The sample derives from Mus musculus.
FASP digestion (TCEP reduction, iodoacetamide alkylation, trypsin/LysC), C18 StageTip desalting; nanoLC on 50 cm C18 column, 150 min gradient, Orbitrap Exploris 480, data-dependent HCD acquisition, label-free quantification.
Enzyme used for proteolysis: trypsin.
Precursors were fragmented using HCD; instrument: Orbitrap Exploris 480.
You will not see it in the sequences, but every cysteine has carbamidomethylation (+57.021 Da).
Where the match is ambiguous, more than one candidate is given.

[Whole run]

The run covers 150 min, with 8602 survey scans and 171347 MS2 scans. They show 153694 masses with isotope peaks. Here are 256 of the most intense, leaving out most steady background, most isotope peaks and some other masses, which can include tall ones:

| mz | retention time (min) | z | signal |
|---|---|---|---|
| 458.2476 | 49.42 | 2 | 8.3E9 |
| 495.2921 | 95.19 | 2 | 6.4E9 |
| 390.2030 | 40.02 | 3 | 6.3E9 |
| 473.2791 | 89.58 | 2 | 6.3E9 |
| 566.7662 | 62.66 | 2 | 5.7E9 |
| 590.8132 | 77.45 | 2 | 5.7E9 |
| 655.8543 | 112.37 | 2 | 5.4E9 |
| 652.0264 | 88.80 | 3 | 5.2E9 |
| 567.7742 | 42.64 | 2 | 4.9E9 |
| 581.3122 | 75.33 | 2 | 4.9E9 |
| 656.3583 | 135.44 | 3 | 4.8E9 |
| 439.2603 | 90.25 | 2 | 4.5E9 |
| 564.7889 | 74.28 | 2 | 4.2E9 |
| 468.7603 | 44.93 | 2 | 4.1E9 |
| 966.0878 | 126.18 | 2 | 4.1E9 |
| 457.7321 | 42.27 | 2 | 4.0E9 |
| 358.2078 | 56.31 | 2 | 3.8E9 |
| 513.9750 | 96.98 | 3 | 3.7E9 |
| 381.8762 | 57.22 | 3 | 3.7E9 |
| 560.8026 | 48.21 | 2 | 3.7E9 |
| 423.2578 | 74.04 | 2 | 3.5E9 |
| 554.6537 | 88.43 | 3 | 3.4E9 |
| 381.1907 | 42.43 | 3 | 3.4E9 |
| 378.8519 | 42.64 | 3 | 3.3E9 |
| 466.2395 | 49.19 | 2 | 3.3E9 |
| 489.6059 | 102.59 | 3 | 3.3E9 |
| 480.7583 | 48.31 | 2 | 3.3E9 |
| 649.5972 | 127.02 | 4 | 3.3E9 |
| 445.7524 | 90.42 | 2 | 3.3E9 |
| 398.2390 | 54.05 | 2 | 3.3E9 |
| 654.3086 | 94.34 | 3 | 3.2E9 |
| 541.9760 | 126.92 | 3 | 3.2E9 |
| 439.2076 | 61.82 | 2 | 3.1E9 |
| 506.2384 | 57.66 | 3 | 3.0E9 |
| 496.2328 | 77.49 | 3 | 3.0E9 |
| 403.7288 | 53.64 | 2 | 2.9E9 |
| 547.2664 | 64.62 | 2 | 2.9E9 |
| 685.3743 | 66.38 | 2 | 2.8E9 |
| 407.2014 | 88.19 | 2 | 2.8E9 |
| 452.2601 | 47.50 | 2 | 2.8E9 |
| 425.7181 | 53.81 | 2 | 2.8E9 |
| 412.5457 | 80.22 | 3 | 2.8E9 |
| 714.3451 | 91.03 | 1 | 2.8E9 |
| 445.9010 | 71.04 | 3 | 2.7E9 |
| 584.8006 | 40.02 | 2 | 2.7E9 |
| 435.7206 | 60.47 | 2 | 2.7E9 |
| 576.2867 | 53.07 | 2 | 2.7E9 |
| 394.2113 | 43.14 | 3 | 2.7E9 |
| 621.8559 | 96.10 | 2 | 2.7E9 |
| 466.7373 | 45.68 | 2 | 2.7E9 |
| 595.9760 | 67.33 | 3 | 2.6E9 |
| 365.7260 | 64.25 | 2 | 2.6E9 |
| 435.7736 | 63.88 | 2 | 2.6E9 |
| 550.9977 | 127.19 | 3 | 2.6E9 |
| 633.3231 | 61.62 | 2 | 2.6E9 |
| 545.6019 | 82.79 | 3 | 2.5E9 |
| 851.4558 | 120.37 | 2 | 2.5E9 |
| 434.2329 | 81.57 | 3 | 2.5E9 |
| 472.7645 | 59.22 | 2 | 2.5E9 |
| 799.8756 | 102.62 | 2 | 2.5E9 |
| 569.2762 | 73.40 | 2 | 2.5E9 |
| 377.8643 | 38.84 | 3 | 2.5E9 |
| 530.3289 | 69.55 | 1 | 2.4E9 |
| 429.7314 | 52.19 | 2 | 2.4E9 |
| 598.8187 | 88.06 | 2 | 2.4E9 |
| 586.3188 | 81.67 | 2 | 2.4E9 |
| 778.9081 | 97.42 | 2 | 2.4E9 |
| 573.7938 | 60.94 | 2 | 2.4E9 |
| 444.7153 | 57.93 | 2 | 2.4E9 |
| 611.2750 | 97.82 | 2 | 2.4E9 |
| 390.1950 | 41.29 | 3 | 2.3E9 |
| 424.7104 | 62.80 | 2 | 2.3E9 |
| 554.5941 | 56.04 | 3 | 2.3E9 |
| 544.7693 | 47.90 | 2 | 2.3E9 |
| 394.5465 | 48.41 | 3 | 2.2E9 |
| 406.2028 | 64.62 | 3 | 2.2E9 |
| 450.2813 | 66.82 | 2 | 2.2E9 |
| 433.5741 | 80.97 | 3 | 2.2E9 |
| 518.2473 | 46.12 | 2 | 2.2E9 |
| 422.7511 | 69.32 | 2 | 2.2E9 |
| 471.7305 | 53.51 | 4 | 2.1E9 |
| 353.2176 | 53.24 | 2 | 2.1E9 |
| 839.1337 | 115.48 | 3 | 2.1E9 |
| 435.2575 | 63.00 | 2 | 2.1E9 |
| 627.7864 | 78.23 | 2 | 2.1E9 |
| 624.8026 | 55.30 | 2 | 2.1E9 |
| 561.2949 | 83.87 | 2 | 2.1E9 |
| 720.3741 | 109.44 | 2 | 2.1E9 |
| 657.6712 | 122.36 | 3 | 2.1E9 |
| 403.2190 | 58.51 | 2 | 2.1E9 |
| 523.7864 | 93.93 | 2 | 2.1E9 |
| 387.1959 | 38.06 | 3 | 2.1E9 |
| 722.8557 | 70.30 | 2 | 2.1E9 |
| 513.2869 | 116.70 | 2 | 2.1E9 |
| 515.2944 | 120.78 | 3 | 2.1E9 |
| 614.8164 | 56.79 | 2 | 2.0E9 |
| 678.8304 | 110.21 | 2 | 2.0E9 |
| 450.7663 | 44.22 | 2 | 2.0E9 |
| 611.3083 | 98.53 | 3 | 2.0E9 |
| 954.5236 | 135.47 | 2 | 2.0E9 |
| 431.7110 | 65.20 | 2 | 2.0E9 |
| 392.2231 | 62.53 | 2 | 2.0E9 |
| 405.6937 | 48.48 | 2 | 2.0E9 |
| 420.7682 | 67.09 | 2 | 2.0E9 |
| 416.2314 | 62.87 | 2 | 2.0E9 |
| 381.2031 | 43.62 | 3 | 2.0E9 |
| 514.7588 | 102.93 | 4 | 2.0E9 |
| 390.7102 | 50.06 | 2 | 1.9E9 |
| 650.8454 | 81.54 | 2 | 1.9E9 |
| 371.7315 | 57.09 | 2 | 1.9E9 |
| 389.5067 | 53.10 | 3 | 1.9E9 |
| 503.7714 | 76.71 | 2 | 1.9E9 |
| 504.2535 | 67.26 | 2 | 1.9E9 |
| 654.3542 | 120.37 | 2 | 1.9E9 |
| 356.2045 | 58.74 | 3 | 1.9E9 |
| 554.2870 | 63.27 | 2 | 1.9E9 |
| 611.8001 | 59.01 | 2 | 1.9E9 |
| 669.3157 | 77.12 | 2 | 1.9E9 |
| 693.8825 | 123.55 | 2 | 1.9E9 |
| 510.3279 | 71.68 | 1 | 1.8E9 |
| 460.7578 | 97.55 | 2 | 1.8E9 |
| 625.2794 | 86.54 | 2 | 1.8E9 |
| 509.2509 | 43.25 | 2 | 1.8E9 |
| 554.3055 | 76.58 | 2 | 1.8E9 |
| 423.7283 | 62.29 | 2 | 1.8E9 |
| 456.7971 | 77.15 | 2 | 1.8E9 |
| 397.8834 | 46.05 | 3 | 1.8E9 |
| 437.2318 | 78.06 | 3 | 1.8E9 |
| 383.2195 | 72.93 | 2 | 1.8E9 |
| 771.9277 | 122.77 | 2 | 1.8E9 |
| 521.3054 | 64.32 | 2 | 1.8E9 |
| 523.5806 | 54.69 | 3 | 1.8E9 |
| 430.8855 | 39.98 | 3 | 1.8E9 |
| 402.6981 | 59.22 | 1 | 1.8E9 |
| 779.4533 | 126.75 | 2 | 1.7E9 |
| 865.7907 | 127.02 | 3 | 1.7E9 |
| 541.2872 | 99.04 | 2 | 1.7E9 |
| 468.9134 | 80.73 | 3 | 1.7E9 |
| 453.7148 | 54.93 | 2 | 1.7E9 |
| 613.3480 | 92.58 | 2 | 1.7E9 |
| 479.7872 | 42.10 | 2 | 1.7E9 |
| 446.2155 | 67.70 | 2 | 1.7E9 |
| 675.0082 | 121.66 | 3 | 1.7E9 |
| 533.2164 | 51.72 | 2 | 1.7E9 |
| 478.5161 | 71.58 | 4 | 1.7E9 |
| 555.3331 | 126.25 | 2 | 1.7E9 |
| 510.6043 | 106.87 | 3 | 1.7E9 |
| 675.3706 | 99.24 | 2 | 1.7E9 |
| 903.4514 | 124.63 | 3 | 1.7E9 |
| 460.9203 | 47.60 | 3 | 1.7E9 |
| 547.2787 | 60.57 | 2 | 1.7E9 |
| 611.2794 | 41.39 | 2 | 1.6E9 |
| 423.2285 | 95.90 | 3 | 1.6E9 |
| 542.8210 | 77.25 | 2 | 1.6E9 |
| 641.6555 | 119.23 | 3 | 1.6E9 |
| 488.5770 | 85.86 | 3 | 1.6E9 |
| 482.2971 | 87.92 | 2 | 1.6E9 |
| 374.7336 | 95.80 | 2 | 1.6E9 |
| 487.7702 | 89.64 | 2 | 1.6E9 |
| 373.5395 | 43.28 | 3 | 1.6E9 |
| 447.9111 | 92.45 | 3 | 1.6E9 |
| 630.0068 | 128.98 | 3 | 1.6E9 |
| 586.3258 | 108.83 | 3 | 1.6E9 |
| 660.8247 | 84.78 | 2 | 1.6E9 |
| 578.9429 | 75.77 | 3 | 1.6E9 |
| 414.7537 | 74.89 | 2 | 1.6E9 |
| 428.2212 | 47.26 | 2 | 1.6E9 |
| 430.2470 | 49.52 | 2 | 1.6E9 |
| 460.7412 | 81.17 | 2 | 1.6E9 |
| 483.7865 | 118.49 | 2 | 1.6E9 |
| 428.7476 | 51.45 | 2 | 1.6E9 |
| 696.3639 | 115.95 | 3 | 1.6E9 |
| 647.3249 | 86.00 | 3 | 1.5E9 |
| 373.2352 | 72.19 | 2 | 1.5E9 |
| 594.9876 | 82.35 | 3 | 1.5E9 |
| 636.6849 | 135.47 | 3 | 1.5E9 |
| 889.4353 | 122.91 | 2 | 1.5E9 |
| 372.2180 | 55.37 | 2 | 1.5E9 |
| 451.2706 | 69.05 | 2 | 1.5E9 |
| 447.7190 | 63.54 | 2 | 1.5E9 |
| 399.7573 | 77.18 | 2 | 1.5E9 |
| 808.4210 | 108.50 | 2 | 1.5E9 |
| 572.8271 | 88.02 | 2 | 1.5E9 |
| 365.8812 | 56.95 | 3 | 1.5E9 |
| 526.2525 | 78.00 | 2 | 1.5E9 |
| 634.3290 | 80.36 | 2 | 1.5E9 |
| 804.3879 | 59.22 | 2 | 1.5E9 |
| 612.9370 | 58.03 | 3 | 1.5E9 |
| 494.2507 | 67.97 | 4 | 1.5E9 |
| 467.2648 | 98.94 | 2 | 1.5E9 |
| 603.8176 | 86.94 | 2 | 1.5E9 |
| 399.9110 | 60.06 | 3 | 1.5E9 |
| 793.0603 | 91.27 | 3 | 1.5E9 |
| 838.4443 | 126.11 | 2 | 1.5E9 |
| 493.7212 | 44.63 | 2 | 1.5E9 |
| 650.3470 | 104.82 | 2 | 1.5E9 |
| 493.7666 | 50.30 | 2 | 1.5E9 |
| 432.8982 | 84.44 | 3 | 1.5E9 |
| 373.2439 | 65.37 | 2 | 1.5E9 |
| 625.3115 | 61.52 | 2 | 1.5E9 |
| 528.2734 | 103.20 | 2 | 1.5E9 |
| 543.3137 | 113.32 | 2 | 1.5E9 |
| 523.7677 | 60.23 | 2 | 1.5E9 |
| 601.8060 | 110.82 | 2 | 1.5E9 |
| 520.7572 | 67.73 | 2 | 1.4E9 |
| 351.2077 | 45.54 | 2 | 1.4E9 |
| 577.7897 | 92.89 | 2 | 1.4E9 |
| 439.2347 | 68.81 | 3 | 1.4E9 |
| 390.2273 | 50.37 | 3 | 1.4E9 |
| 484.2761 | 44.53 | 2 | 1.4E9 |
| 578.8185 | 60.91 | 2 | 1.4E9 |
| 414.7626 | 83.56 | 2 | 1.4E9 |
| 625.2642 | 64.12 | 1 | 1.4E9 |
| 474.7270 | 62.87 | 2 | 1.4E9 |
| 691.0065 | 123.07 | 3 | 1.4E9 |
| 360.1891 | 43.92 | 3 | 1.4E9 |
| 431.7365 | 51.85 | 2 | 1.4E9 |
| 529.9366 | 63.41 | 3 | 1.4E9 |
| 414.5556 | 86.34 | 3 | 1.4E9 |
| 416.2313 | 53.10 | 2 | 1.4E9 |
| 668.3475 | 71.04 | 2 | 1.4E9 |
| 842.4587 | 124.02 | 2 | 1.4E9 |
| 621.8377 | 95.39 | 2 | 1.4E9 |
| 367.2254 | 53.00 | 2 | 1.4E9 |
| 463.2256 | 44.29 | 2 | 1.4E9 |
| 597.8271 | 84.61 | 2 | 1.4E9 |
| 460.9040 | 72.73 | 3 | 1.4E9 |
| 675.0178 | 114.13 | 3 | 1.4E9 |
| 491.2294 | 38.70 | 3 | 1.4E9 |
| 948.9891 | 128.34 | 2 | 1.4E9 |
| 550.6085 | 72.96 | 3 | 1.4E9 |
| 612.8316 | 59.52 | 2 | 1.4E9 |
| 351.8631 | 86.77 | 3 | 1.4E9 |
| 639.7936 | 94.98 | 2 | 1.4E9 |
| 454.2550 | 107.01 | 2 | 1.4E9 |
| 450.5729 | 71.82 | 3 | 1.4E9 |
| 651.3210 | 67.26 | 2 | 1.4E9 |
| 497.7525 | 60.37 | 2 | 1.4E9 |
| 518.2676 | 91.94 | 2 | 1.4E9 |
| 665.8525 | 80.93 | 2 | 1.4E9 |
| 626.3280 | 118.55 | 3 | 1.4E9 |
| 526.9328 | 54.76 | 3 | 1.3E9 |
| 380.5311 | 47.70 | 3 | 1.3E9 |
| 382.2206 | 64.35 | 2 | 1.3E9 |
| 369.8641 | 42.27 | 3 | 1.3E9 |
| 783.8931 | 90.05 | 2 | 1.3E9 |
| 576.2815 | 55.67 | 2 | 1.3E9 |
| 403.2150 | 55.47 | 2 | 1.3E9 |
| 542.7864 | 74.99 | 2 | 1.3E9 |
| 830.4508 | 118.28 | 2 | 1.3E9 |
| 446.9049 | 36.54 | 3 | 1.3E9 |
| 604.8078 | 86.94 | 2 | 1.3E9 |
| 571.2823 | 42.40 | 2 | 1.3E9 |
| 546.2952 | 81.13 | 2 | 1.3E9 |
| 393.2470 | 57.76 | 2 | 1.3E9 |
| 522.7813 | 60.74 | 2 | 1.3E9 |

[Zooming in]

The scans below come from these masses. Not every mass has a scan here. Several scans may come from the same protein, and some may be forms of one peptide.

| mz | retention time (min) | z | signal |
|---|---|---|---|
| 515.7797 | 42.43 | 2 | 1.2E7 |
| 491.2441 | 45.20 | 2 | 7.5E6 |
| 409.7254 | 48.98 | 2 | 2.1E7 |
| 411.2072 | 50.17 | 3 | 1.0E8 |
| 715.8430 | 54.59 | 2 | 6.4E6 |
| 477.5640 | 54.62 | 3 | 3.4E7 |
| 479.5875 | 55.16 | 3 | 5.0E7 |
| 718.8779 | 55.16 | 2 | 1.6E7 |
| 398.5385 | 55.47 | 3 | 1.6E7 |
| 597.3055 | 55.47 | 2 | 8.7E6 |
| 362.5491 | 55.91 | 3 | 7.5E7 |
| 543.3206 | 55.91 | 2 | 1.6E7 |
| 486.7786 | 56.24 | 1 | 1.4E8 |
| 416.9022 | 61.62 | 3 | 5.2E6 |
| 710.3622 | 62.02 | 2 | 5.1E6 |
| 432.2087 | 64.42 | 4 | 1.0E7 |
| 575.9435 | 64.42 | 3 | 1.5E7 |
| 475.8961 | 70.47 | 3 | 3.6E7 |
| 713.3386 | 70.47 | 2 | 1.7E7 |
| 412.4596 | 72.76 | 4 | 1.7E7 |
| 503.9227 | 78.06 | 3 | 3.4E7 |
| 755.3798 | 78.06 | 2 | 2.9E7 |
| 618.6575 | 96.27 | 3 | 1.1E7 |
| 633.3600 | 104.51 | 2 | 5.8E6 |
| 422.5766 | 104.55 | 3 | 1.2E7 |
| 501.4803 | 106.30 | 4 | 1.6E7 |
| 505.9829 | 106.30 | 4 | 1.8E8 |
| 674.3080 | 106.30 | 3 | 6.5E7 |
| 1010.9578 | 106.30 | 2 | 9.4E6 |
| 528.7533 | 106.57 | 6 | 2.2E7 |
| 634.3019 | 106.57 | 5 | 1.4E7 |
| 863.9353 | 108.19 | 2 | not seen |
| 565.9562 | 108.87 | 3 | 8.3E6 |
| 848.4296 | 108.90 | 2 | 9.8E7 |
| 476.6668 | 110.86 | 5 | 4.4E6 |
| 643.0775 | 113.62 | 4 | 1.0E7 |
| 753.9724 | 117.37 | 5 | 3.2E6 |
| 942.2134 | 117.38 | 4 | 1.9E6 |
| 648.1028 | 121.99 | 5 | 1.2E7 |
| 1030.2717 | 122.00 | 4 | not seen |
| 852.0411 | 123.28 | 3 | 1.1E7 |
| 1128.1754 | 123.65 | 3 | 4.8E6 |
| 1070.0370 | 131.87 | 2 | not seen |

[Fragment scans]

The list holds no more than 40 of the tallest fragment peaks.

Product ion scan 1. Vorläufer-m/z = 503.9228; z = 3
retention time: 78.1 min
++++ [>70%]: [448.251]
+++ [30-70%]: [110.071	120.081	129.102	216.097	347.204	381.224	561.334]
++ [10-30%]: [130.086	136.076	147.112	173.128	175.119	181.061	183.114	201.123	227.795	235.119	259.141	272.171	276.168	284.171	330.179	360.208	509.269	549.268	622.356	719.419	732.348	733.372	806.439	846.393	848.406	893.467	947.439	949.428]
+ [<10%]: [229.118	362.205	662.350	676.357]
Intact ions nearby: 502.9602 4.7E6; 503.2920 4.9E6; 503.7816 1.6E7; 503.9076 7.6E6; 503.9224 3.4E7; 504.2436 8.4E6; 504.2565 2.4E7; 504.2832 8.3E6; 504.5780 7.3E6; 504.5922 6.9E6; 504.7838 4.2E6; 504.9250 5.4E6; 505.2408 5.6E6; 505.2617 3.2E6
Assignment: FKASDLDGDLTATR
Probability: 0.98
Labelled peaks:
ion	m/z
immonium F	120.081
y1	175.119
DL-CO internal	201.123
DL internal	229.118
b2-NH3	259.141
y5-H2O++	272.171
b2	276.168
b3-NH3	330.179
b3	347.204
y4	448.251
b5	549.268
y5	561.334
b6	662.350
y6	676.357
y7	733.372
y8	848.406
b9	949.428
Probably mixed in: SQFSLTNGMYPHK/3 at m/z 503.91, with y1 147.112, b2 216.097, y2 284.171, y3 381.224, y6 732.348, y7 846.393, y8 947.439

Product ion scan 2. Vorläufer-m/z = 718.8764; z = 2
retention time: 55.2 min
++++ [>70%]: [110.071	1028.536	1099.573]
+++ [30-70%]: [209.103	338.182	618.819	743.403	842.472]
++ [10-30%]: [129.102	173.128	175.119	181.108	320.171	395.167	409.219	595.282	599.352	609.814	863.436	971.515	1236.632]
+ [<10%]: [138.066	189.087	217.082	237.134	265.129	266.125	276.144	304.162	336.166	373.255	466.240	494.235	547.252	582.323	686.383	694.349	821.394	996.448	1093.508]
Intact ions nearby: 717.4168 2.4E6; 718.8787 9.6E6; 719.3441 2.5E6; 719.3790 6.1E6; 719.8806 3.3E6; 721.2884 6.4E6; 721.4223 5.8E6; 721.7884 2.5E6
Assignment: TVHAGEVGSPEVVR
Probability: 0.99
Labelled peaks:
ion	m/z
immonium H	110.071
a2	173.128
y1	175.119
HA-CO internal	181.108
HA internal	209.103
VH internal	237.134
HAG internal	266.125
b3-H2O	320.171
b3	338.182
y3	373.255
HAGE internal	395.167
b4	409.219
b5	466.240
y5-NH3	582.323
b6	595.282
y5	599.352
y12-H2O++	609.814
y12++	618.819
y6	686.383
b7	694.349
y7	743.403
y8	842.472
y9	971.515
y10	1028.536
y11	1099.573
y12	1236.632

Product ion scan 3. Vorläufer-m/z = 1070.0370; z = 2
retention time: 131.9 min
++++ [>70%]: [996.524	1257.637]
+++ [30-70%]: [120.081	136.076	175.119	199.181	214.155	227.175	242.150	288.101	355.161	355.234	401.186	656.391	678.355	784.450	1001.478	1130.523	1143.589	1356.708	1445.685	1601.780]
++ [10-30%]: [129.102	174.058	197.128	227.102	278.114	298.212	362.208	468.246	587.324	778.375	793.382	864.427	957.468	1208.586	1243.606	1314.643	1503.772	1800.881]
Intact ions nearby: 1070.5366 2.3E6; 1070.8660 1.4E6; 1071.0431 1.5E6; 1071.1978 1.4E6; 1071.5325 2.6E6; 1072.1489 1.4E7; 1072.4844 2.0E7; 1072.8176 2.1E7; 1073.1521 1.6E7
Assignment: LLYDMFVNFPDQPVVWR
Probability: 0.99
Labelled peaks:
ion	m/z
immonium F	120.081
immonium Y	136.076
y1	175.119
PV internal	197.128
a2	199.181
b2	227.175
y5	656.391
y6	784.450
b7-H2O	864.427
y8	996.524
y9	1143.589
y10	1257.637
y11	1356.708
y12	1503.772

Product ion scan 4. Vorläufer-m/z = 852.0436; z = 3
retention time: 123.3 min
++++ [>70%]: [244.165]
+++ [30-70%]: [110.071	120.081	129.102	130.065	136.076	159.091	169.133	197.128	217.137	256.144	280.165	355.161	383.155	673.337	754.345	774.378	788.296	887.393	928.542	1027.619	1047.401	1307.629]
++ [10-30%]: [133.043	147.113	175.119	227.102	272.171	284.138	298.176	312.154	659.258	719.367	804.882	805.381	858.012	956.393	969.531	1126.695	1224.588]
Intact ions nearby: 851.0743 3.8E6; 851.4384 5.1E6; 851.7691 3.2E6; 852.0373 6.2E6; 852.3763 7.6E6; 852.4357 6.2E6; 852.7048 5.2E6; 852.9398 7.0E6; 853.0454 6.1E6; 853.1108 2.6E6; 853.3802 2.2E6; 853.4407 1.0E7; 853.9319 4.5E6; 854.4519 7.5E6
Assignment: ENMHFEVCPWSSYLTGAWDPK
Probability: 0.90
Labelled peaks:
ion	m/z
immonium H	110.071
immonium F	120.081
y1-H2O	129.102
immonium C(cam)	133.043
immonium Y	136.076
y1	147.113
immonium W	159.091
y2	244.165
b5	659.258
y7	774.378
b6	788.296
b8	1047.401
y11	1224.588

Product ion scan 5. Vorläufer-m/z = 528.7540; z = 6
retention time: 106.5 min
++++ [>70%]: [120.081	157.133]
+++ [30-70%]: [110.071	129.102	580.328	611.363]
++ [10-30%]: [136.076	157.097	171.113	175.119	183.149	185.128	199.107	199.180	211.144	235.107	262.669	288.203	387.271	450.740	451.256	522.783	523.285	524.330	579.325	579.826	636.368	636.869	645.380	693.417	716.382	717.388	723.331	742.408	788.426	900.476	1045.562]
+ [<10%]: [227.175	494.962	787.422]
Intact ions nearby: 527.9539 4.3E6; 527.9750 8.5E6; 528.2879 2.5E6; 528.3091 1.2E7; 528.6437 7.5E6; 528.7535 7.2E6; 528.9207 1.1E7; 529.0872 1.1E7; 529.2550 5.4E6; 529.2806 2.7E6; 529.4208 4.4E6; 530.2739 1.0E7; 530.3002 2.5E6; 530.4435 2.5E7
Assignment: AISPDKDNFHFEVKDDFDFGTMSHVIR
Probability: 0.90
Labelled peaks:
ion	m/z
immonium H	110.071
immonium F	120.081
a2	157.133
y1	175.119
b2	185.128
y4++	262.669
y2	288.203
y3	387.271
y8++	450.740
y4	524.330
y5	611.363
y6	742.408
y8	900.476

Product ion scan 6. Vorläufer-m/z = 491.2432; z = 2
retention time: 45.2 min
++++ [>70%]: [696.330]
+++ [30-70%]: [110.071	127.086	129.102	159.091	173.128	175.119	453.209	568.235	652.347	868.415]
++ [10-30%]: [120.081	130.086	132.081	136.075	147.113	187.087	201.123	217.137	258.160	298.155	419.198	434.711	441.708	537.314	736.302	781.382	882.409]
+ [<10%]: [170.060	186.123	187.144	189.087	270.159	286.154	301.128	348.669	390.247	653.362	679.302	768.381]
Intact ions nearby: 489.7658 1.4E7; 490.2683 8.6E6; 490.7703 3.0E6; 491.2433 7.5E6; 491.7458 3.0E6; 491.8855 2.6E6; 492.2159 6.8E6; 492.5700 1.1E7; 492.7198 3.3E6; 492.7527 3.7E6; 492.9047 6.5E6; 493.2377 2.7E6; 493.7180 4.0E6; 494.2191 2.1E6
Assignment: VWKDYDR
Probability: 0.99
Labelled peaks:
ion	m/z
immonium Y	136.075
immonium W	159.091
y1	175.119
a2	258.160
b2	286.154
y5++	348.669
y6++	441.708
y3	453.209
y4	568.235
y5-NH3	679.302
y5	696.330
y6	882.409

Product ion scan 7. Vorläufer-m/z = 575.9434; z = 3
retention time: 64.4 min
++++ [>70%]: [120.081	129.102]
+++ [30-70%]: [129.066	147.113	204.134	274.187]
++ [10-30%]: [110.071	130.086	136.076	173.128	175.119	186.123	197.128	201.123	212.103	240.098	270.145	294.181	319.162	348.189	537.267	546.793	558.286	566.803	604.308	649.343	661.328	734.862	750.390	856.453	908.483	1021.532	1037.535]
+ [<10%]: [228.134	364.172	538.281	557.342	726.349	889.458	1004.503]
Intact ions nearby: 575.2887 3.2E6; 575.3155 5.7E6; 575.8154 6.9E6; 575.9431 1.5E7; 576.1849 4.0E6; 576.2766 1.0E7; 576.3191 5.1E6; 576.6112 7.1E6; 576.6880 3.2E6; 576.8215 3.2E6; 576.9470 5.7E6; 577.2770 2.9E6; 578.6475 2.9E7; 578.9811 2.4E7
Assignment: EQFNDFRDLNKDGK
Probability: 0.99
Labelled peaks:
ion	m/z
immonium F	120.081
y1-H2O	129.102
y1-NH3	130.086
y1	147.113
y2-H2O	186.123
y2	204.134
b2-H2O	240.098
y3	319.162
y9-NH3++	538.281
y9++	546.793
y10++	604.308
y11++	661.328
y12-NH3++	726.349
y12++	734.862

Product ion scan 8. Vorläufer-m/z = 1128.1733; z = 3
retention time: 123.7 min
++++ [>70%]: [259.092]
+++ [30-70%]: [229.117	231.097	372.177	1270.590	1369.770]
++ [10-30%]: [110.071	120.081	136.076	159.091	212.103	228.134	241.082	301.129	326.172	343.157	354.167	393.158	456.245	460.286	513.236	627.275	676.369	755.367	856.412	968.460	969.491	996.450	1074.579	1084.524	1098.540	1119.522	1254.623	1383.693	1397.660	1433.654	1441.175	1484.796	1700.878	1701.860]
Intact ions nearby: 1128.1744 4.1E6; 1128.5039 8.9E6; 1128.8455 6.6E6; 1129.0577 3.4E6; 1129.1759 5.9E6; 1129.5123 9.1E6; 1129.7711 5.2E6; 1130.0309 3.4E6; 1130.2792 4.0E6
Assignment: EEILDNWNMFVGSQATNYGEDLTKNHDEL
Probability: 0.90
Labelled peaks:
ion	m/z
immonium H	110.071
immonium F	120.081
immonium Y	136.076
immonium W	159.091
LD internal	229.117
a2	231.097
b2-H2O	241.082
b2	259.092
NW internal	301.129
b3-H2O	354.167
b3	372.177
NMF internal	393.158
ILDN internal	456.245
y4	513.236
y5	627.275
y6	755.367
y7	856.412
y8	969.491
y18++	996.450
y9	1084.524
y20++	1119.522
y11	1270.590
y12	1433.654

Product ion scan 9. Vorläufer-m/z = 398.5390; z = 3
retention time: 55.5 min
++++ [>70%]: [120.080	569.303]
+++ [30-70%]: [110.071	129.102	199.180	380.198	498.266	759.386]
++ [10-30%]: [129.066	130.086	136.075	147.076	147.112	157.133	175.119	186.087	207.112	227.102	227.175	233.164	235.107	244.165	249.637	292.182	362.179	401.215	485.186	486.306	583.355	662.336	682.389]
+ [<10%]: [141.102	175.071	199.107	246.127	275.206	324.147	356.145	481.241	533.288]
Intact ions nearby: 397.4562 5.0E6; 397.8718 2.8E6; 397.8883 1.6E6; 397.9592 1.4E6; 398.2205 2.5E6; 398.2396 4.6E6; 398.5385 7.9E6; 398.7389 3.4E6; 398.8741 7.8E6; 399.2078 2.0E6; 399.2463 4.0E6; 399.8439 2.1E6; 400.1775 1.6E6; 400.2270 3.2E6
Assignment: SSFLPEEEKK
Probability: 0.99
Labelled peaks:
ion	m/z
immonium F	120.080
y1-H2O	129.102
y1-NH3	130.086
a2	147.076
y1	147.112
b2	175.071
y2	275.206
PEE internal	356.145
y6++	380.198
PEEE internal	485.186
y4	533.288
y5	662.336
y6	759.386

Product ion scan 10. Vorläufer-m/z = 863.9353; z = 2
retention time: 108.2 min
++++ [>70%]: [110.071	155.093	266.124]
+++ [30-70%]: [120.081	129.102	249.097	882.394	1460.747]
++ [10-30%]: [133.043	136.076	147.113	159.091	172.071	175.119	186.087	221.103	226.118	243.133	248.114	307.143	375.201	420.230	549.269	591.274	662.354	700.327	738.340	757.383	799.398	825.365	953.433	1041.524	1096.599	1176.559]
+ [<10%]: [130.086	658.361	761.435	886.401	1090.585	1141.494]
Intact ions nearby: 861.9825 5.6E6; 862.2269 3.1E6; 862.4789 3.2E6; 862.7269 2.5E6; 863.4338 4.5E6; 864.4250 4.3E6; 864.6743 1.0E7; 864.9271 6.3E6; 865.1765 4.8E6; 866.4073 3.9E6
Assignment: HQPSWSLEVLELCK selected as M+1
Probability: 0.99
Labelled peaks:
ion	m/z
immonium H	110.071
y1-H2O	129.102
y1-NH3	130.086
immonium C(cam)	133.043
y1	147.113
immonium W	159.091
QP internal	226.118
LE internal	243.133
b2-H2O	248.114
b2-NH3	249.097
b2	266.124
y2	307.143
y3	420.230
y4	549.269
y5	662.354
PSWSLE internal	700.327
y9	1090.585
y12	1460.747

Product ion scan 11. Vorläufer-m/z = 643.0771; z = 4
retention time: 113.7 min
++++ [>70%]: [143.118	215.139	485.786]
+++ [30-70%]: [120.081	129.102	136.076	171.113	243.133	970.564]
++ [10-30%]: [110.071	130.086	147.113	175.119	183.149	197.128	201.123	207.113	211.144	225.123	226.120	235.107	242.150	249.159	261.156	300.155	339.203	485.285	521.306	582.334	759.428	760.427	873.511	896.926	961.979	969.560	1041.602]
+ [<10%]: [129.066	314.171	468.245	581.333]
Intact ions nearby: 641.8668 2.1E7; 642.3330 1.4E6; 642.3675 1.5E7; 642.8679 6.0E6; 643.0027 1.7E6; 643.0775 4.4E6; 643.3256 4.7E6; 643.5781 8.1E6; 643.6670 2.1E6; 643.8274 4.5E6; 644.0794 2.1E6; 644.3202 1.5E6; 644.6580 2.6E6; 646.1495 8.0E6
Assignment: GIELAYLQQLHSQHEDWFINK
Probability: 0.90
Labelled peaks:
ion	m/z
immonium H	110.071
immonium F	120.081
y1-H2O	129.102
y1-NH3	130.086
immonium Y	136.076
a2	143.118
y1	147.113
b2	171.113
y2	261.156
b3	300.155
ELA internal	314.171
y4	521.306
b7	760.427
y14-NH3++	896.926
y15++	961.979

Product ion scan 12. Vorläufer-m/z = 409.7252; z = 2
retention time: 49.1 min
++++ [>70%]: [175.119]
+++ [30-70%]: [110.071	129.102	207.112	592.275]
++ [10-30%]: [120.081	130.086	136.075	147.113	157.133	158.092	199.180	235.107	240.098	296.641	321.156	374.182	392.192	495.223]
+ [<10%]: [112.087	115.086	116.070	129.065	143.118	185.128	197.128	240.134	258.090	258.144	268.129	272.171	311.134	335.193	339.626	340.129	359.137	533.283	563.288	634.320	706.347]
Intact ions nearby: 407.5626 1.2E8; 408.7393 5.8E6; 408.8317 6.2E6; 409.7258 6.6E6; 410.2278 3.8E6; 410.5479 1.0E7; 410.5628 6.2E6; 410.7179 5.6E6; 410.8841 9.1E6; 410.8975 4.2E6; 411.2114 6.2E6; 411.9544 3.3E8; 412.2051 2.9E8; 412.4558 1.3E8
Assignment: LLPCTSK
Probability: 0.95
Labelled peaks:
ion	m/z
y1-H2O	129.102
y1-NH3	130.086
y1	147.113
a2	199.180
y5++	296.641
y3	335.193
PCT internal	359.137
y4	495.223
y5	592.275

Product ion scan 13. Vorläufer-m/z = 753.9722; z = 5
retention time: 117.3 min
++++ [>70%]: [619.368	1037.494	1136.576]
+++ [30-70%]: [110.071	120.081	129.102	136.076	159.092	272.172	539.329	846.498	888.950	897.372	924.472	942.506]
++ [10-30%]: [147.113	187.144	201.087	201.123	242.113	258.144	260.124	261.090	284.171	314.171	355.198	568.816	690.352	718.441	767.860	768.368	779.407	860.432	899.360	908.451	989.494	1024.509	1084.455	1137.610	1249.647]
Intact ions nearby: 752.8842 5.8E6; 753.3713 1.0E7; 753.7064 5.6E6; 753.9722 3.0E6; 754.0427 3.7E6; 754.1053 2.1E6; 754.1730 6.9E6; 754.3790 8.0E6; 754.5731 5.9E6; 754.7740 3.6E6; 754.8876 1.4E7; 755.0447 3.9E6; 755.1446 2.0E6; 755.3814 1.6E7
Assignment: EMIESMKEGSVVVDLAAEAGGNFETTKPGELYVHK
Probability: 0.90
Labelled peaks:
ion	m/z
immonium H	110.071
immonium F	120.081
y1-H2O	129.102
immonium Y	136.076
y1	147.113
b2	261.090
y2	284.171
VVD internal	314.171
b14++	767.860
b14++ M+1	768.368
y15++	860.432
y16++	888.950
y17++	924.472
y8	942.506
y19++	1024.509
Probably mixed in: TGTLVEEAFWIDK/2 at m/z 754.89, with b3 260.124, y6 779.407, y7 908.451, y8 1037.494, y10 1249.647

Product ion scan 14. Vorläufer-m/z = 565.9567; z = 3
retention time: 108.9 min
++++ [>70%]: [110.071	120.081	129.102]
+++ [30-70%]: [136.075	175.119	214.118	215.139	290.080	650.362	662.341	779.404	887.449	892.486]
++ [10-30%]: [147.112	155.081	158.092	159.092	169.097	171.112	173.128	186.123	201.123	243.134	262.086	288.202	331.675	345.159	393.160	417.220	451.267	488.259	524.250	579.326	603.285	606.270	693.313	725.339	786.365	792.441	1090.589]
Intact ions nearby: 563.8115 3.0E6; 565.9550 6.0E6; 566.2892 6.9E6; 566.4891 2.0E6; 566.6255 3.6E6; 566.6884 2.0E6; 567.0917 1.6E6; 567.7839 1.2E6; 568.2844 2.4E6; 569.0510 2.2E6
Assignment: VNMFNPTLEAQYIR
Probability: 0.99
Labelled peaks:
ion	m/z
immonium F	120.081
immonium Y	136.075
y1-NH3	158.092
y1	175.119
a2	186.123
b2	214.118
TL internal	215.139
LE internal	243.134
y2	288.202
b3	345.159
NMF internal	393.160
y3	451.267
y4	579.326
b5	606.270
y5	650.362
y6	779.404
b7-H2O	786.365
y7	892.486
y9	1090.589

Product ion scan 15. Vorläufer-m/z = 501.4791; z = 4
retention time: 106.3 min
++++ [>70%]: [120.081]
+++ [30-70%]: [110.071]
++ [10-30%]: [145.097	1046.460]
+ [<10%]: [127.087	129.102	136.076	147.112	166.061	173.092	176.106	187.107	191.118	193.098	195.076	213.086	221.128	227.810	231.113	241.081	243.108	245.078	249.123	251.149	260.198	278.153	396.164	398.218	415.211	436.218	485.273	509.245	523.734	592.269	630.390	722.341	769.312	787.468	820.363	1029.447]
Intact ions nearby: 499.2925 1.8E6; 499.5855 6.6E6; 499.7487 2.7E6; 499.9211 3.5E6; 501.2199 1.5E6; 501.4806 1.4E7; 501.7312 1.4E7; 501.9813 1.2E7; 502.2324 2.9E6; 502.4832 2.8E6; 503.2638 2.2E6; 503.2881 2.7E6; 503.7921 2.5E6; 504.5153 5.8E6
Assignment: EEFT(-h2o)AFLHPEEFEHMK
Probability: 0.40
Other possibilities: EE(-h2o)FTAFLHPEEFEHMK (confidence 0.25); E(-h2o)EFTAFLHPEEFEHMK (confidence 0.25)
The site of the modification is ambiguous.
Labelled peaks (first sequence):
ion	m/z
immonium H	110.071
immonium F	120.081
y1-H2O	129.102
y1	147.112
y5+++	231.113
b2-H2O	241.081
LH internal	251.149
y2	278.153
FLH internal	398.218
y3	415.211
y8++	523.734
b10++	592.269
y11++	722.341
PEEFEH internal	769.312
y6	820.363
y8-NH3	1029.447
y8	1046.460

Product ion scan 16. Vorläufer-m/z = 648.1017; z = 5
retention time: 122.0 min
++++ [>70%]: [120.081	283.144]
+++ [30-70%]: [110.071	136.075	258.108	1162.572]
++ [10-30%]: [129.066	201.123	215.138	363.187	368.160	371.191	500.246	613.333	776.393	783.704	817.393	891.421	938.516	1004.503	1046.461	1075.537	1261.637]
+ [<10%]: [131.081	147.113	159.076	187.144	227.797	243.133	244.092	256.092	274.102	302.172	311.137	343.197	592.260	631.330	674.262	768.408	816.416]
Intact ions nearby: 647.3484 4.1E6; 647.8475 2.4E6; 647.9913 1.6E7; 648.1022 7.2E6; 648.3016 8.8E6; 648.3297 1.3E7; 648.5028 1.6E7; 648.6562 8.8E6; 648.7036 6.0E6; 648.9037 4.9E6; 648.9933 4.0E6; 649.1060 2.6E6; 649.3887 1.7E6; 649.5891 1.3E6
Assignment: ASDLDGDLTATREEFTAFLHPEEFEHMK
Probability: 0.90
Labelled peaks:
ion	m/z
immonium H	110.071
immonium F	120.081
a2	131.081
y1	147.113
b2	159.076
b3-H2O	256.092
b3	274.102
y9++	592.260
b7	674.262
y19+++	783.704
y20+++	817.393
y8	1046.461

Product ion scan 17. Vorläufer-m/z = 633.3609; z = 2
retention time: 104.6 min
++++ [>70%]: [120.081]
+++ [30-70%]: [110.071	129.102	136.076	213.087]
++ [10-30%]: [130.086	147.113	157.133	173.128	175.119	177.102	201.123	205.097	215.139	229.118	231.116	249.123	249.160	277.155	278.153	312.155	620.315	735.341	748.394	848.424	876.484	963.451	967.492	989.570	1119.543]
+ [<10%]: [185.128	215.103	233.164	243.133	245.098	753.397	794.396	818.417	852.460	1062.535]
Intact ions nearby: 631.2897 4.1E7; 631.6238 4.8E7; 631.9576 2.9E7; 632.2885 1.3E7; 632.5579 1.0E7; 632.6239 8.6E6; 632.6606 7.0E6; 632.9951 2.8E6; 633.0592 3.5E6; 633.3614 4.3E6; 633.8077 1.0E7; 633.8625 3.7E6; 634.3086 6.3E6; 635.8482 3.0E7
Assignment: LYIKDILEMK
Probability: 0.99
Labelled peaks:
ion	m/z
y1-H2O	129.102
y1-NH3	130.086
immonium Y	136.076
y1	147.113
a2	249.160
b2	277.155
y2	278.153
y6	748.394
y7	876.484
y8	989.570
Probably mixed in: FGVDLDASTWR/2 at m/z 633.81, with y1 175.119, b2 205.097, y5 620.315, y6 735.341, y7 848.424, y8 963.451, y10 1119.543

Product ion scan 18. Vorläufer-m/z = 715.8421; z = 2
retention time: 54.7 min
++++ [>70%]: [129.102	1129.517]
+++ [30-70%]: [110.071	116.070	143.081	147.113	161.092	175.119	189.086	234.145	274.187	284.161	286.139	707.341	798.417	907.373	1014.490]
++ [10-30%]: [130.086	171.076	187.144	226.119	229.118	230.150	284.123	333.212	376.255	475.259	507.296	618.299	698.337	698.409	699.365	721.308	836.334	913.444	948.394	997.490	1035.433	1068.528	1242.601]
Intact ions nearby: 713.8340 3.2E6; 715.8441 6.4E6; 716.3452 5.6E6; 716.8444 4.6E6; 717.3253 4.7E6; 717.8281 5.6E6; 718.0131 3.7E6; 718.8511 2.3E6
Assignment: STLDTDYQMTKK
Probability: 0.99
Labelled peaks:
ion	m/z
y1-H2O	129.102
y1-NH3	130.086
y1	147.113
a2	161.092
b2-H2O	171.076
b2	189.086
LD internal	229.118
TK internal	230.150
b3-H2O	284.161
y3	376.255
y4	507.296
y6	798.417
b8-NH3	907.373
y7	913.444
y8	1014.490
y9	1129.517
y10	1242.601

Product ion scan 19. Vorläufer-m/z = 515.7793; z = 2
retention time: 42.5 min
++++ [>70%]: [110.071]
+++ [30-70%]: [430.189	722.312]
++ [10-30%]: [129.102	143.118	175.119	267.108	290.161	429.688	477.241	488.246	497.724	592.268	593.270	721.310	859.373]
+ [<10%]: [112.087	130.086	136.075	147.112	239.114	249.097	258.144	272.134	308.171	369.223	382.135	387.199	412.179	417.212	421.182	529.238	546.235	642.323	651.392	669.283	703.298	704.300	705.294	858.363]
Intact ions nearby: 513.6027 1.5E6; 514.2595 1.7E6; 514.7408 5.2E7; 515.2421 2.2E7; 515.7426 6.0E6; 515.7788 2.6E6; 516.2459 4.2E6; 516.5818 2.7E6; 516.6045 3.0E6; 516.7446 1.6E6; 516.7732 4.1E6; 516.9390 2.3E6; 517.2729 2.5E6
Assignment: QRDELIEK
Probability: 0.65
Other possibilities: something unlisted (confidence 0.35)
Labelled peaks:
ion	m/z
immonium R-NH3	112.087
y1-H2O	129.102
y1-NH3	130.086
y1	147.112
y2-H2O	258.144
b4	529.238
b5	642.323

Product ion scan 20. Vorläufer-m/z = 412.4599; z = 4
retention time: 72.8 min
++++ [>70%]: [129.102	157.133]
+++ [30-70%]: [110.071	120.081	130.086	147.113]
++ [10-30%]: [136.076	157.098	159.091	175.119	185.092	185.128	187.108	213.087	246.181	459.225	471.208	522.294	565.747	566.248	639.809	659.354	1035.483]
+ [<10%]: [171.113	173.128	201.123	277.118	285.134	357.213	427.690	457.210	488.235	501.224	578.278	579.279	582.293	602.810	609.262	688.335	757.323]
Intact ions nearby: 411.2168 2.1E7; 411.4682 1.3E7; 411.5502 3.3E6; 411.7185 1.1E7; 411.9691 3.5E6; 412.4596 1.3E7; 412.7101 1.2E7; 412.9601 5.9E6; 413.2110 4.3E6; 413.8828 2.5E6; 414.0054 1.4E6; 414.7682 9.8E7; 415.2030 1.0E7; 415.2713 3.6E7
Assignment: AISPDKDNFHFEVK
Probability: 0.99
Labelled peaks:
ion	m/z
immonium H	110.071
immonium F	120.081
y1-H2O	129.102
y1-NH3	130.086
y1	147.113
SP-CO internal	157.098
a2	157.133
IS-CO internal	173.128
SP internal	185.092
b2	185.128
IS internal	201.123
PD internal	213.087
y2	246.181
FE internal	277.118
FH internal	285.134
y3-H2O	357.213
y11+++	459.225
y12+++	488.235
y4	522.294
y9++	582.293
y10++	639.809
y5	659.354
y11++	688.335
y8	1035.483

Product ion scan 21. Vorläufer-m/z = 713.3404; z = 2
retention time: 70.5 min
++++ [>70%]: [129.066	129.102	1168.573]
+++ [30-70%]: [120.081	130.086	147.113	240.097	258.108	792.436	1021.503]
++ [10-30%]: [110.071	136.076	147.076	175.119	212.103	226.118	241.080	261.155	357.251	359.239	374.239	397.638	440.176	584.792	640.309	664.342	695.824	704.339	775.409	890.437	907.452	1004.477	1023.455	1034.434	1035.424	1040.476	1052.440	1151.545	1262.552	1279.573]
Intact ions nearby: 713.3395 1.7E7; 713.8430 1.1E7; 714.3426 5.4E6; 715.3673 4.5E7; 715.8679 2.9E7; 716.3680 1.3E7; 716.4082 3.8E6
Assignment: EQFNDFRDLNK
Probability: 0.99
Labelled peaks:
ion	m/z
immonium F	120.081
y1-H2O	129.102
y1-NH3	130.086
y1	147.113
b2-H2O	240.097
b2-NH3	241.080
b2	258.108
y2	261.155
y3	374.239
y9++	584.792
y10-NH3++	640.309
prec-H2O++	704.339
y6-NH3	775.409
y6	792.436
y7-NH3	890.437
y8-NH3	1004.477
y8	1021.503
b8-H2O	1034.434
b8-NH3	1035.424
b8	1052.440
y9-NH3	1151.545
y9	1168.573
b10-NH3	1262.552
b10	1279.573

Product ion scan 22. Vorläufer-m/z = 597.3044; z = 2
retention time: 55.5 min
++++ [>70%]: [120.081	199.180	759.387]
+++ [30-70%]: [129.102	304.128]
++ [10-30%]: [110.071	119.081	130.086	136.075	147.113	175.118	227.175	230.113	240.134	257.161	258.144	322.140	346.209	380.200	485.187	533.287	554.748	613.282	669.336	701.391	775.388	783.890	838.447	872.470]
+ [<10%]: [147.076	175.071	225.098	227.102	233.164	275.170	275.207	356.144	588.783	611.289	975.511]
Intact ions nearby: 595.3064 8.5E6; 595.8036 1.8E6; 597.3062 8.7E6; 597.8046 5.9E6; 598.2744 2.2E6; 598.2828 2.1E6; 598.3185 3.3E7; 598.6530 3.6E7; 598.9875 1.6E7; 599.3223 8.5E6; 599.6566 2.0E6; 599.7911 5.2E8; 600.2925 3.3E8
Same neutral mass as scan 9, in a different charge state and at about the same time. The peaks in common include scan 9's b2, y1, y2, y4, y6 and y6++.
Assignment: SSFLPEEEKK
Probability: 0.99
Labelled peaks:
ion	m/z
immonium F	120.081
y1-H2O	129.102
y1-NH3	130.086
a2	147.076
y1	147.113
b2	175.071
PE internal	227.102
EK-H2O internal	240.134
EK internal	258.144
y2	275.207
b3-H2O	304.128
b3	322.140
PEE internal	356.144
y6++	380.200
PEEE internal	485.187
y4	533.287
PEEEK internal	613.282
y6	759.387
y7	872.470

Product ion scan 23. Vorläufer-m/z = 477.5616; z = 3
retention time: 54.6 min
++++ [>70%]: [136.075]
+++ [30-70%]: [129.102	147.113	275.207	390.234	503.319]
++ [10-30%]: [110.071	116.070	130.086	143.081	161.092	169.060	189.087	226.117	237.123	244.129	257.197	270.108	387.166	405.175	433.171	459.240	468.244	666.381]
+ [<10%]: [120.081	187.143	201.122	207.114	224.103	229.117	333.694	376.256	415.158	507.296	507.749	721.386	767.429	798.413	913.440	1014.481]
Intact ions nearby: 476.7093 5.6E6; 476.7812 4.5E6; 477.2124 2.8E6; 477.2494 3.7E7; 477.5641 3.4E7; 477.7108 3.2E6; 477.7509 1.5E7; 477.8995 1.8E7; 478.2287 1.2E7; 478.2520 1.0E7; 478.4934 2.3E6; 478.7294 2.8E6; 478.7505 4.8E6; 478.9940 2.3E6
Same neutral mass as scan 18, at another charge and at about the same time. The peaks in common include scan 18's b2, y1, y3, y4, y6, y7 and y8.
Assignment: STLDTDYQMTKK
Probability: 0.90
Labelled peaks:
ion	m/z
y1-H2O	129.102
y1-NH3	130.086
immonium Y	136.075
y1	147.113
a2	161.092
b2	189.087
y2-H2O	257.197
y2	275.207
y3	376.256
y4	507.296
y8++	507.749
y6	798.413
y7	913.440
y8	1014.481

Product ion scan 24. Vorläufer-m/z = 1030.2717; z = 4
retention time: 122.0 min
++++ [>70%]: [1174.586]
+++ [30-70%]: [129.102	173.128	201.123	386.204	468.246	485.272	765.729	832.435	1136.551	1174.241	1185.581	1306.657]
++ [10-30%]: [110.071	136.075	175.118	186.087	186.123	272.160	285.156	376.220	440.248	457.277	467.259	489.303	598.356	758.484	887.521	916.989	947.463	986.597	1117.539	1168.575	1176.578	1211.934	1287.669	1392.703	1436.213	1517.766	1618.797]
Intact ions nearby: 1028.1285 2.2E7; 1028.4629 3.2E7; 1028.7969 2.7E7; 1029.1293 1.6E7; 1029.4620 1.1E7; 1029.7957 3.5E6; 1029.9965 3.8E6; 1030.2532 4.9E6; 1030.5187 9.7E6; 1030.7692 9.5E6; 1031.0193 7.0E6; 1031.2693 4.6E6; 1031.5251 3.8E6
Assignment: SLANVILGGYGTTSTAGGKPMEISGTHTEINLDNAVEMIR
Probability: 0.90
Labelled peaks:
ion	m/z
immonium H	110.071
immonium Y	136.075
a2	173.128
y1	175.118
AN internal	186.087
GK internal	186.123
b2	201.123
b3	272.160
ANV internal	285.156
b4	386.204
a5	457.277
b5-H2O	467.259
b5-NH3	468.246
b5	485.272
b6	598.356
y7	832.435
y8	947.463
y32+++	1117.539
y33+++	1136.551
y34+++	1174.241
y10	1174.586
y21-H2O++	1176.578
y21++	1185.581
y35+++	1211.934
y11	1287.669
y24++	1306.657
y26++	1392.703
y27++	1436.213
y13	1517.766
Probably mixed in: LGGTIDDCELVEGLVLTQK/2 at m/z 1030.53, with y3 376.220, y4 489.303, y8 887.521, y14 1618.797

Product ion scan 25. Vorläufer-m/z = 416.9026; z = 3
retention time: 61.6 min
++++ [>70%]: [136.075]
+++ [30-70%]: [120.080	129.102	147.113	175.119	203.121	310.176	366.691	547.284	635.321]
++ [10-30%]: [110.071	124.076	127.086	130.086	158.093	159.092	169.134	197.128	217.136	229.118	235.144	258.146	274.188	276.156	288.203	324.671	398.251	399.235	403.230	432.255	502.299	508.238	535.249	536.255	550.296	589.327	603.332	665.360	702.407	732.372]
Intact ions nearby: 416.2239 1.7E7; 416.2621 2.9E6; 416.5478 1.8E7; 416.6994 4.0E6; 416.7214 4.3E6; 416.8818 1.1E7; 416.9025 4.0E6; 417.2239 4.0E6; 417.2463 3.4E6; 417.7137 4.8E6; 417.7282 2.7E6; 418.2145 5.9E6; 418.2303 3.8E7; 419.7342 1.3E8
Assignment: AKEGVVYVEVR
Probability: 0.99
Labelled peaks:
ion	m/z
immonium Y	136.075
y1-NH3	158.093
y1	175.119
y2	274.188
y5-NH3++	324.671
y3	403.230
y7++	432.255
y4	502.299
y10++	589.327
y5	665.360

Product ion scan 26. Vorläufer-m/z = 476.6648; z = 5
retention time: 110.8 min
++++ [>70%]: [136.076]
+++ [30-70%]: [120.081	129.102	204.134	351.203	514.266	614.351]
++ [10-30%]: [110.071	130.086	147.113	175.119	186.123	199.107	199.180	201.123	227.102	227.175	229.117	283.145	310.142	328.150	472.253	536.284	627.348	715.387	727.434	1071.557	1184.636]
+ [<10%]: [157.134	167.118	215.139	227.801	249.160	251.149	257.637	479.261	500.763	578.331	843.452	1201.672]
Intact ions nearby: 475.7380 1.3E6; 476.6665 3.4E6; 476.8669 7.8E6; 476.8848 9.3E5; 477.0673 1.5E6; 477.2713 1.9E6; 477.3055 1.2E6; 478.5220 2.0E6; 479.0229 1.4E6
Assignment: VELHVHLDGAIKPETILYFGK
Probability: 0.99
Labelled peaks:
ion	m/z
immonium H	110.071
immonium F	120.081
y1-H2O	129.102
y1-NH3	130.086
immonium Y	136.076
y1	147.113
y2-H2O	186.123
PE-CO internal	199.107
IL-CO internal	199.180
a2	201.123
y2	204.134
TI internal	215.139
PE internal	227.102
IL internal	227.175
b2	229.117
LH internal	251.149
y4++	257.637
PET-H2O internal	310.142
PET internal	328.150
y3	351.203
b8++	472.253
b4	479.261
b9++	500.763
y4	514.266
b10++	536.284
b5	578.331
y5	627.348
b6	715.387
b10	1071.557
b11	1184.636

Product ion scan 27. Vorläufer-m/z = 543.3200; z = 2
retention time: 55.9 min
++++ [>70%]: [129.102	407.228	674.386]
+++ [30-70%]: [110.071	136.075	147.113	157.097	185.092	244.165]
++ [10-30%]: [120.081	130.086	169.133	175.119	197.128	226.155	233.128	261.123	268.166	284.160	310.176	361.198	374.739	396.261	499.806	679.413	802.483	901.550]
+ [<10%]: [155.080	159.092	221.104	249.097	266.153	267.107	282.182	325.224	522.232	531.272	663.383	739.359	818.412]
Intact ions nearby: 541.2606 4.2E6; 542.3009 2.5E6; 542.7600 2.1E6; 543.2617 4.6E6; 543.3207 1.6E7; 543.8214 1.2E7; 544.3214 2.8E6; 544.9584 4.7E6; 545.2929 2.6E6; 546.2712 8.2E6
Assignment: SPVKPGIPYK
Probability: 0.99
Labelled peaks:
ion	m/z
y1-H2O	129.102
y1-NH3	130.086
immonium Y	136.075
y1	147.113
PG internal	155.080
a2	157.097
PV-CO internal	169.133
b2	185.092
PV internal	197.128
KP internal	226.155
PY-CO internal	233.128
PY internal	261.123
b3-H2O	266.153
PGI internal	268.166
b3	284.160
y2	310.176
PVK internal	325.224
KPGI internal	396.261
y3	407.228
y9++	499.806
y6	674.386
b7	679.413
y7	802.483
y8	901.550

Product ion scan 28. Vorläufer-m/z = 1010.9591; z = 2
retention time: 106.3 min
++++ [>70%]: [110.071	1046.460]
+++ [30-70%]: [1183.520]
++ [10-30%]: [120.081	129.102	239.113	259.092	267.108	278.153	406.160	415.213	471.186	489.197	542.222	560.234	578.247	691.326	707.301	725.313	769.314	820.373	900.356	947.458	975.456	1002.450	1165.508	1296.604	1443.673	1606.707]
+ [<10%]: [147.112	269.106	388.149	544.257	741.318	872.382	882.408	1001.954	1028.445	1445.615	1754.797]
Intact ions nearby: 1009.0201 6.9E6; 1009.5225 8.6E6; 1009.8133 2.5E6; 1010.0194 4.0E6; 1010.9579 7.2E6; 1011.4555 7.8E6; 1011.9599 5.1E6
Assignment: EEFTAFLHPEEFEHMK
Probability: 0.99
Labelled peaks:
ion	m/z
immonium H	110.071
immonium F	120.081
y1-H2O	129.102
y1	147.112
EH-CO internal	239.113
b2	259.092
EH internal	267.108
HM internal	269.106
y2	278.153
b3-H2O	388.149
b3	406.160
y3	415.213
b4-H2O	489.197
y4	544.257
b5-H2O	560.234
b5	578.247
y5	691.326
b6-H2O	707.301
b6	725.313
PEEFEH internal	769.314
y6	820.373
b14++	872.382
a8	947.458
b8	975.456
prec-H2O++	1001.954
prec-NH3++	1002.450
y8-H2O	1028.445
y8	1046.460
y9-H2O	1165.508
y9	1183.520
y10	1296.604
y11	1443.673
b13	1606.707

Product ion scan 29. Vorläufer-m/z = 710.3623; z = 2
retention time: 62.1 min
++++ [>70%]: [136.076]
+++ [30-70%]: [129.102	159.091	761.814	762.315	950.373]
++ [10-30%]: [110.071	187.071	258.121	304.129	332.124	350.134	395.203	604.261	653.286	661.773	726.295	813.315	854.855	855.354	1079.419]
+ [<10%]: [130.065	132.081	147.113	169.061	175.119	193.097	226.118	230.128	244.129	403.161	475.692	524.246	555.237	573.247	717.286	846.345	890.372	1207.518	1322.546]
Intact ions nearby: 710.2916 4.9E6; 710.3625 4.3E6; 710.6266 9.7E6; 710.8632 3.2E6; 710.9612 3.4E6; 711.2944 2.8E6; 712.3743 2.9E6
Assignment: ELKESLSEVEEK
Probability: 0.60
Other possibilities: something unlisted (confidence 0.40)
Labelled peaks:
ion	m/z
y1-H2O	129.102
y1	147.113
Probably mixed in: EGYAWAEDKEHCEEYGR/3 at m/z 710.29, with y1 175.119, b2 187.071, b3 350.134, y3 395.203, y4 524.246, y5 653.286, y6 813.315, y7 950.373, y8 1079.419, y9 1207.518, y10 1322.546

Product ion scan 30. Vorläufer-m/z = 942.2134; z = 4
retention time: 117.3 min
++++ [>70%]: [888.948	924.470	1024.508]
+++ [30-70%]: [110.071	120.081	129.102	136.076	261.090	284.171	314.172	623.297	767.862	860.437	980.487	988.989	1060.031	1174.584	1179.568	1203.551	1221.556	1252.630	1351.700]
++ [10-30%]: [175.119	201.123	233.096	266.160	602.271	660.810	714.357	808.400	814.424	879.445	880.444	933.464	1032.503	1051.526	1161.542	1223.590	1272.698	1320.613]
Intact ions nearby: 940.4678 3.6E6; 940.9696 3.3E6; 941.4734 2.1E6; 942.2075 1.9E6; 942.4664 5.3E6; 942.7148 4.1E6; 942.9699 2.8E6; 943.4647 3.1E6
Same neutral mass as scan 13, at another charge and at about the same time. Recurring here: scan 13's b2, b14++, y2, y15++, y16++, y17++ and y19++.
Assignment: EMIESMKEGSVVVDLAAEAGGNFETTKPGELYVHK
Probability: 0.90
Labelled peaks:
ion	m/z
immonium H	110.071
immonium F	120.081
y1-H2O	129.102
immonium Y	136.076
a2	233.096
b2	261.090
y2-H2O	266.160
y2	284.171
VVD internal	314.172
b11-H2O++	602.271
b12++	660.810
b14++	767.862
y15++	860.437
y16-NH3++	880.444
y16++	888.948
y17++	924.470
y18-NH3++	980.487
y18++	988.989
y19++	1024.508
y20-NH3++	1051.526
y20++	1060.031
b33+++	1161.542
b11-H2O	1203.551
b11	1221.556
y11	1272.698
b12	1320.613

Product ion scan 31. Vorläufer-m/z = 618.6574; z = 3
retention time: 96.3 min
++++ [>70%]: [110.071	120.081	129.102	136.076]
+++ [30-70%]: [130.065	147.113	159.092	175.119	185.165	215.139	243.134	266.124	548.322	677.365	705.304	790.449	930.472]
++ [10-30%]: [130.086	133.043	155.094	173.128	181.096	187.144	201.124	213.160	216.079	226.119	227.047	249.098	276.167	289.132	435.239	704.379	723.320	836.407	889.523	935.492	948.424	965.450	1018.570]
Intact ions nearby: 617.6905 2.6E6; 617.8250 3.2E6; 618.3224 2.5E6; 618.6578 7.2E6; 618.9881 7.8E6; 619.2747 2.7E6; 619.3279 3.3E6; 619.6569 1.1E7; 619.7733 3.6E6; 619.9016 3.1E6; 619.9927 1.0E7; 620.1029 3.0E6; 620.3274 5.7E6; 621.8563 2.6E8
Assignment: HQPSWSLEVLELCKK
Probability: 0.99
Labelled peaks:
ion	m/z
immonium H	110.071
y1-H2O	129.102
y1-NH3	130.086
immonium C(cam)	133.043
y1	147.113
immonium W	159.092
SL-CO internal	173.128
VL-CO internal	185.165
SL internal	201.124
VL internal	213.160
LE-CO internal	215.139
QP internal	226.119
LE internal	243.134
b2-NH3	249.098
b2	266.124
CK internal	289.132
y3	435.239
y4	548.322
y5	677.365
b6-H2O	705.304
b6	723.320
y6	790.449
b7	836.407
y7	889.523
b8-NH3	948.424
b8	965.450
y8	1018.570

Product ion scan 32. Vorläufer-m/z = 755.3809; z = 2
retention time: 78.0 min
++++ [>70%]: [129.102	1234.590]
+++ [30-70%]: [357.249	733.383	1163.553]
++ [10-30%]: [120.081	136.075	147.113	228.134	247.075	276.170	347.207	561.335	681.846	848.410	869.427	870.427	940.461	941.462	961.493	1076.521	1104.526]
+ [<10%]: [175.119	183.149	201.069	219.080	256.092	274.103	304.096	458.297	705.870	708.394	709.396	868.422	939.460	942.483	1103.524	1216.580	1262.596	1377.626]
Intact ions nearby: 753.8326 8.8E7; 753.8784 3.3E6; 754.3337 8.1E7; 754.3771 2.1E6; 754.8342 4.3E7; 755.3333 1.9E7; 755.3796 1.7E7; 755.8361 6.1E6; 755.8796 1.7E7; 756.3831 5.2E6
The same neutral mass as scan 1, at another charge and at about the same time. Recurring here: scan 1's b2, b3, y1, y5, y7 and y8.
Assignment: FKASDLDGDLTATR
Probability: 0.99
Labelled peaks:
ion	m/z
immonium F	120.081
y1	175.119
ASD-H2O internal	256.092
ASD internal	274.103
b2	276.170
b3	347.207
y5	561.335
y13++	681.846
y7	733.383
y8	848.410
y9	961.493
y10	1076.521
b11	1163.553
b12-H2O	1216.580
b12	1234.590
Probably mixed in: MDGTYACSYTPLK/2 at m/z 753.83, with y1 147.113, b2 247.075, b3 304.096, y3 357.249, y4 458.297, y6 708.394, y7 868.422, y8 939.460

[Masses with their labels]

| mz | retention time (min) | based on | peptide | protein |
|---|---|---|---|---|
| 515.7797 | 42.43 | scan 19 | QRDELIEK (uncertain) | Lrrfip2, if the peptide is right |
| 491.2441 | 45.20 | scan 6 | VWKDYDR | Rcn1 |
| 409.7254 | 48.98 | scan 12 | LLPCTSK | Ints10 |
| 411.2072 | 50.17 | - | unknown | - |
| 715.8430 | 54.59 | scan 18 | STLDTDYQMTKK | Ada |
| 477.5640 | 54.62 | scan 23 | STLDTDYQMTKK | Ada |
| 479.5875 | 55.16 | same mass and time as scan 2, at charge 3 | TVHAGEVGSPEVVR | Ada |
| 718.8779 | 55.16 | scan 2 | TVHAGEVGSPEVVR | Ada |
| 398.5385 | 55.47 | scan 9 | SSFLPEEEKK | Ada |
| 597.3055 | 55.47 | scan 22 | SSFLPEEEKK | Ada |
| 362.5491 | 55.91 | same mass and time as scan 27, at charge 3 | SPVKPGIPYK | Nnt |
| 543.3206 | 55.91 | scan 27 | SPVKPGIPYK | Nnt |
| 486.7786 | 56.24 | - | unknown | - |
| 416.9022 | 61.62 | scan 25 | AKEGVVYVEVR | Ada |
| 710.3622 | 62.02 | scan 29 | ELKESLSEVEEK (uncertain) | a variant or close relative of Lrrfip2, if the peptide is right |
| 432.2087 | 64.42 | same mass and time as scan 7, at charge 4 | EQFNDFRDLNKDGK | Rcn1 |
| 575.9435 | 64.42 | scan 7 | EQFNDFRDLNKDGK | Rcn1 |
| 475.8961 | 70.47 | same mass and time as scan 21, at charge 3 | EQFNDFRDLNK | Rcn1 |
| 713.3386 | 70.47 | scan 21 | EQFNDFRDLNK | Rcn1 |
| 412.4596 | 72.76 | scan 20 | AISPDKDNFHFEVK | Nnt |
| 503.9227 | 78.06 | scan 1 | FKASDLDGDLTATR | Rcn1 |
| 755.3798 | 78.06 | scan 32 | FKASDLDGDLTATR | Rcn1 |
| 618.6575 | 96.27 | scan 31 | HQPSWSLEVLELCKK | Ada |
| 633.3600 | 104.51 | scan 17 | LYIKDILEMK | Stn1 |
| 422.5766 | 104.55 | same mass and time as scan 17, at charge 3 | LYIKDILEMK | Stn1 |
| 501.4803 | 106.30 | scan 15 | EEFT(-h2o)AFLHPEEFEHMK (site uncertain) | Rcn1 |
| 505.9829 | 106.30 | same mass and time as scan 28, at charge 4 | EEFTAFLHPEEFEHMK | Rcn1 |
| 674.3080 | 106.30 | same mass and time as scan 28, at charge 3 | EEFTAFLHPEEFEHMK | Rcn1 |
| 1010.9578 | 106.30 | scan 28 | EEFTAFLHPEEFEHMK | Rcn1 |
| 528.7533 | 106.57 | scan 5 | AISPDKDNFHFEVKDDFDFGTMSHVIR | Nnt |
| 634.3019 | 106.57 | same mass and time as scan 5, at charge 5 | AISPDKDNFHFEVKDDFDFGTMSHVIR | Nnt |
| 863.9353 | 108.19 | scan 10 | HQPSWSLEVLELCK selected as M+1 | Ada |
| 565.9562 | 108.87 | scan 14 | VNMFNPTLEAQYIR | a variant or close relative of Mfge8 |
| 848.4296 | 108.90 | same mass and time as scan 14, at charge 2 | VNMFNPTLEAQYIR | a variant or close relative of Mfge8 |
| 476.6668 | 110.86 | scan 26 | VELHVHLDGAIKPETILYFGK | Ada |
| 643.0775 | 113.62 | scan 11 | GIELAYLQQLHSQHEDWFINK | Dguok |
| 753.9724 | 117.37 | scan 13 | EMIESMKEGSVVVDLAAEAGGNFETTKPGELYVHK | Nnt |
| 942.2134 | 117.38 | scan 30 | EMIESMKEGSVVVDLAAEAGGNFETTKPGELYVHK | Nnt |
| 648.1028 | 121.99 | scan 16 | ASDLDGDLTATREEFTAFLHPEEFEHMK | Rcn1 |
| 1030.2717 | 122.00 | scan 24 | SLANVILGGYGTTSTAGGKPMEISGTHTEINLDNAVEMIR | Nnt |
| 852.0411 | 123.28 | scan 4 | ENMHFEVCPWSSYLTGAWDPK | Ada |
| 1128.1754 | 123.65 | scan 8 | EEILDNWNMFVGSQATNYGEDLTKNHDEL | Rcn1 |
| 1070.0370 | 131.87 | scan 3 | LLYDMFVNFPDQPVVWR | Ints10 |

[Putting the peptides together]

- Scans 1, 6, 7, 8, 15, 16, 21, 28 and 32: 7 peptides of Reticulocalbin-1 (Rcn1, Q05186). These scans cover residues 117-123, 169-198, 244-257 and 297-325 of its 325 residues.
- Scans 2, 4, 9, 10, 18, 22, 23, 25, 26 and 31: 8 peptides of Adenosine deaminase (Ada, P03958). These scans cover residues 12-32, 91-101, 157-171, 212-225, 255-275, 302-313 and 332-341 of its 352 residues.
- Scans 3 and 12: 2 peptides of Integrator complex subunit 10 (Ints10, Q8K2A7). These scans cover residues 62-78 and 552-558 of its 710 residues.
- Scans 5, 13, 20, 24, 27 and 30: 5 peptides of NAD(P) transhydrogenase, mitochondrial (Nnt, Q61941). These scans cover residues 46-55, 332-366, 398-424 and 883-922 of its 1086 residues.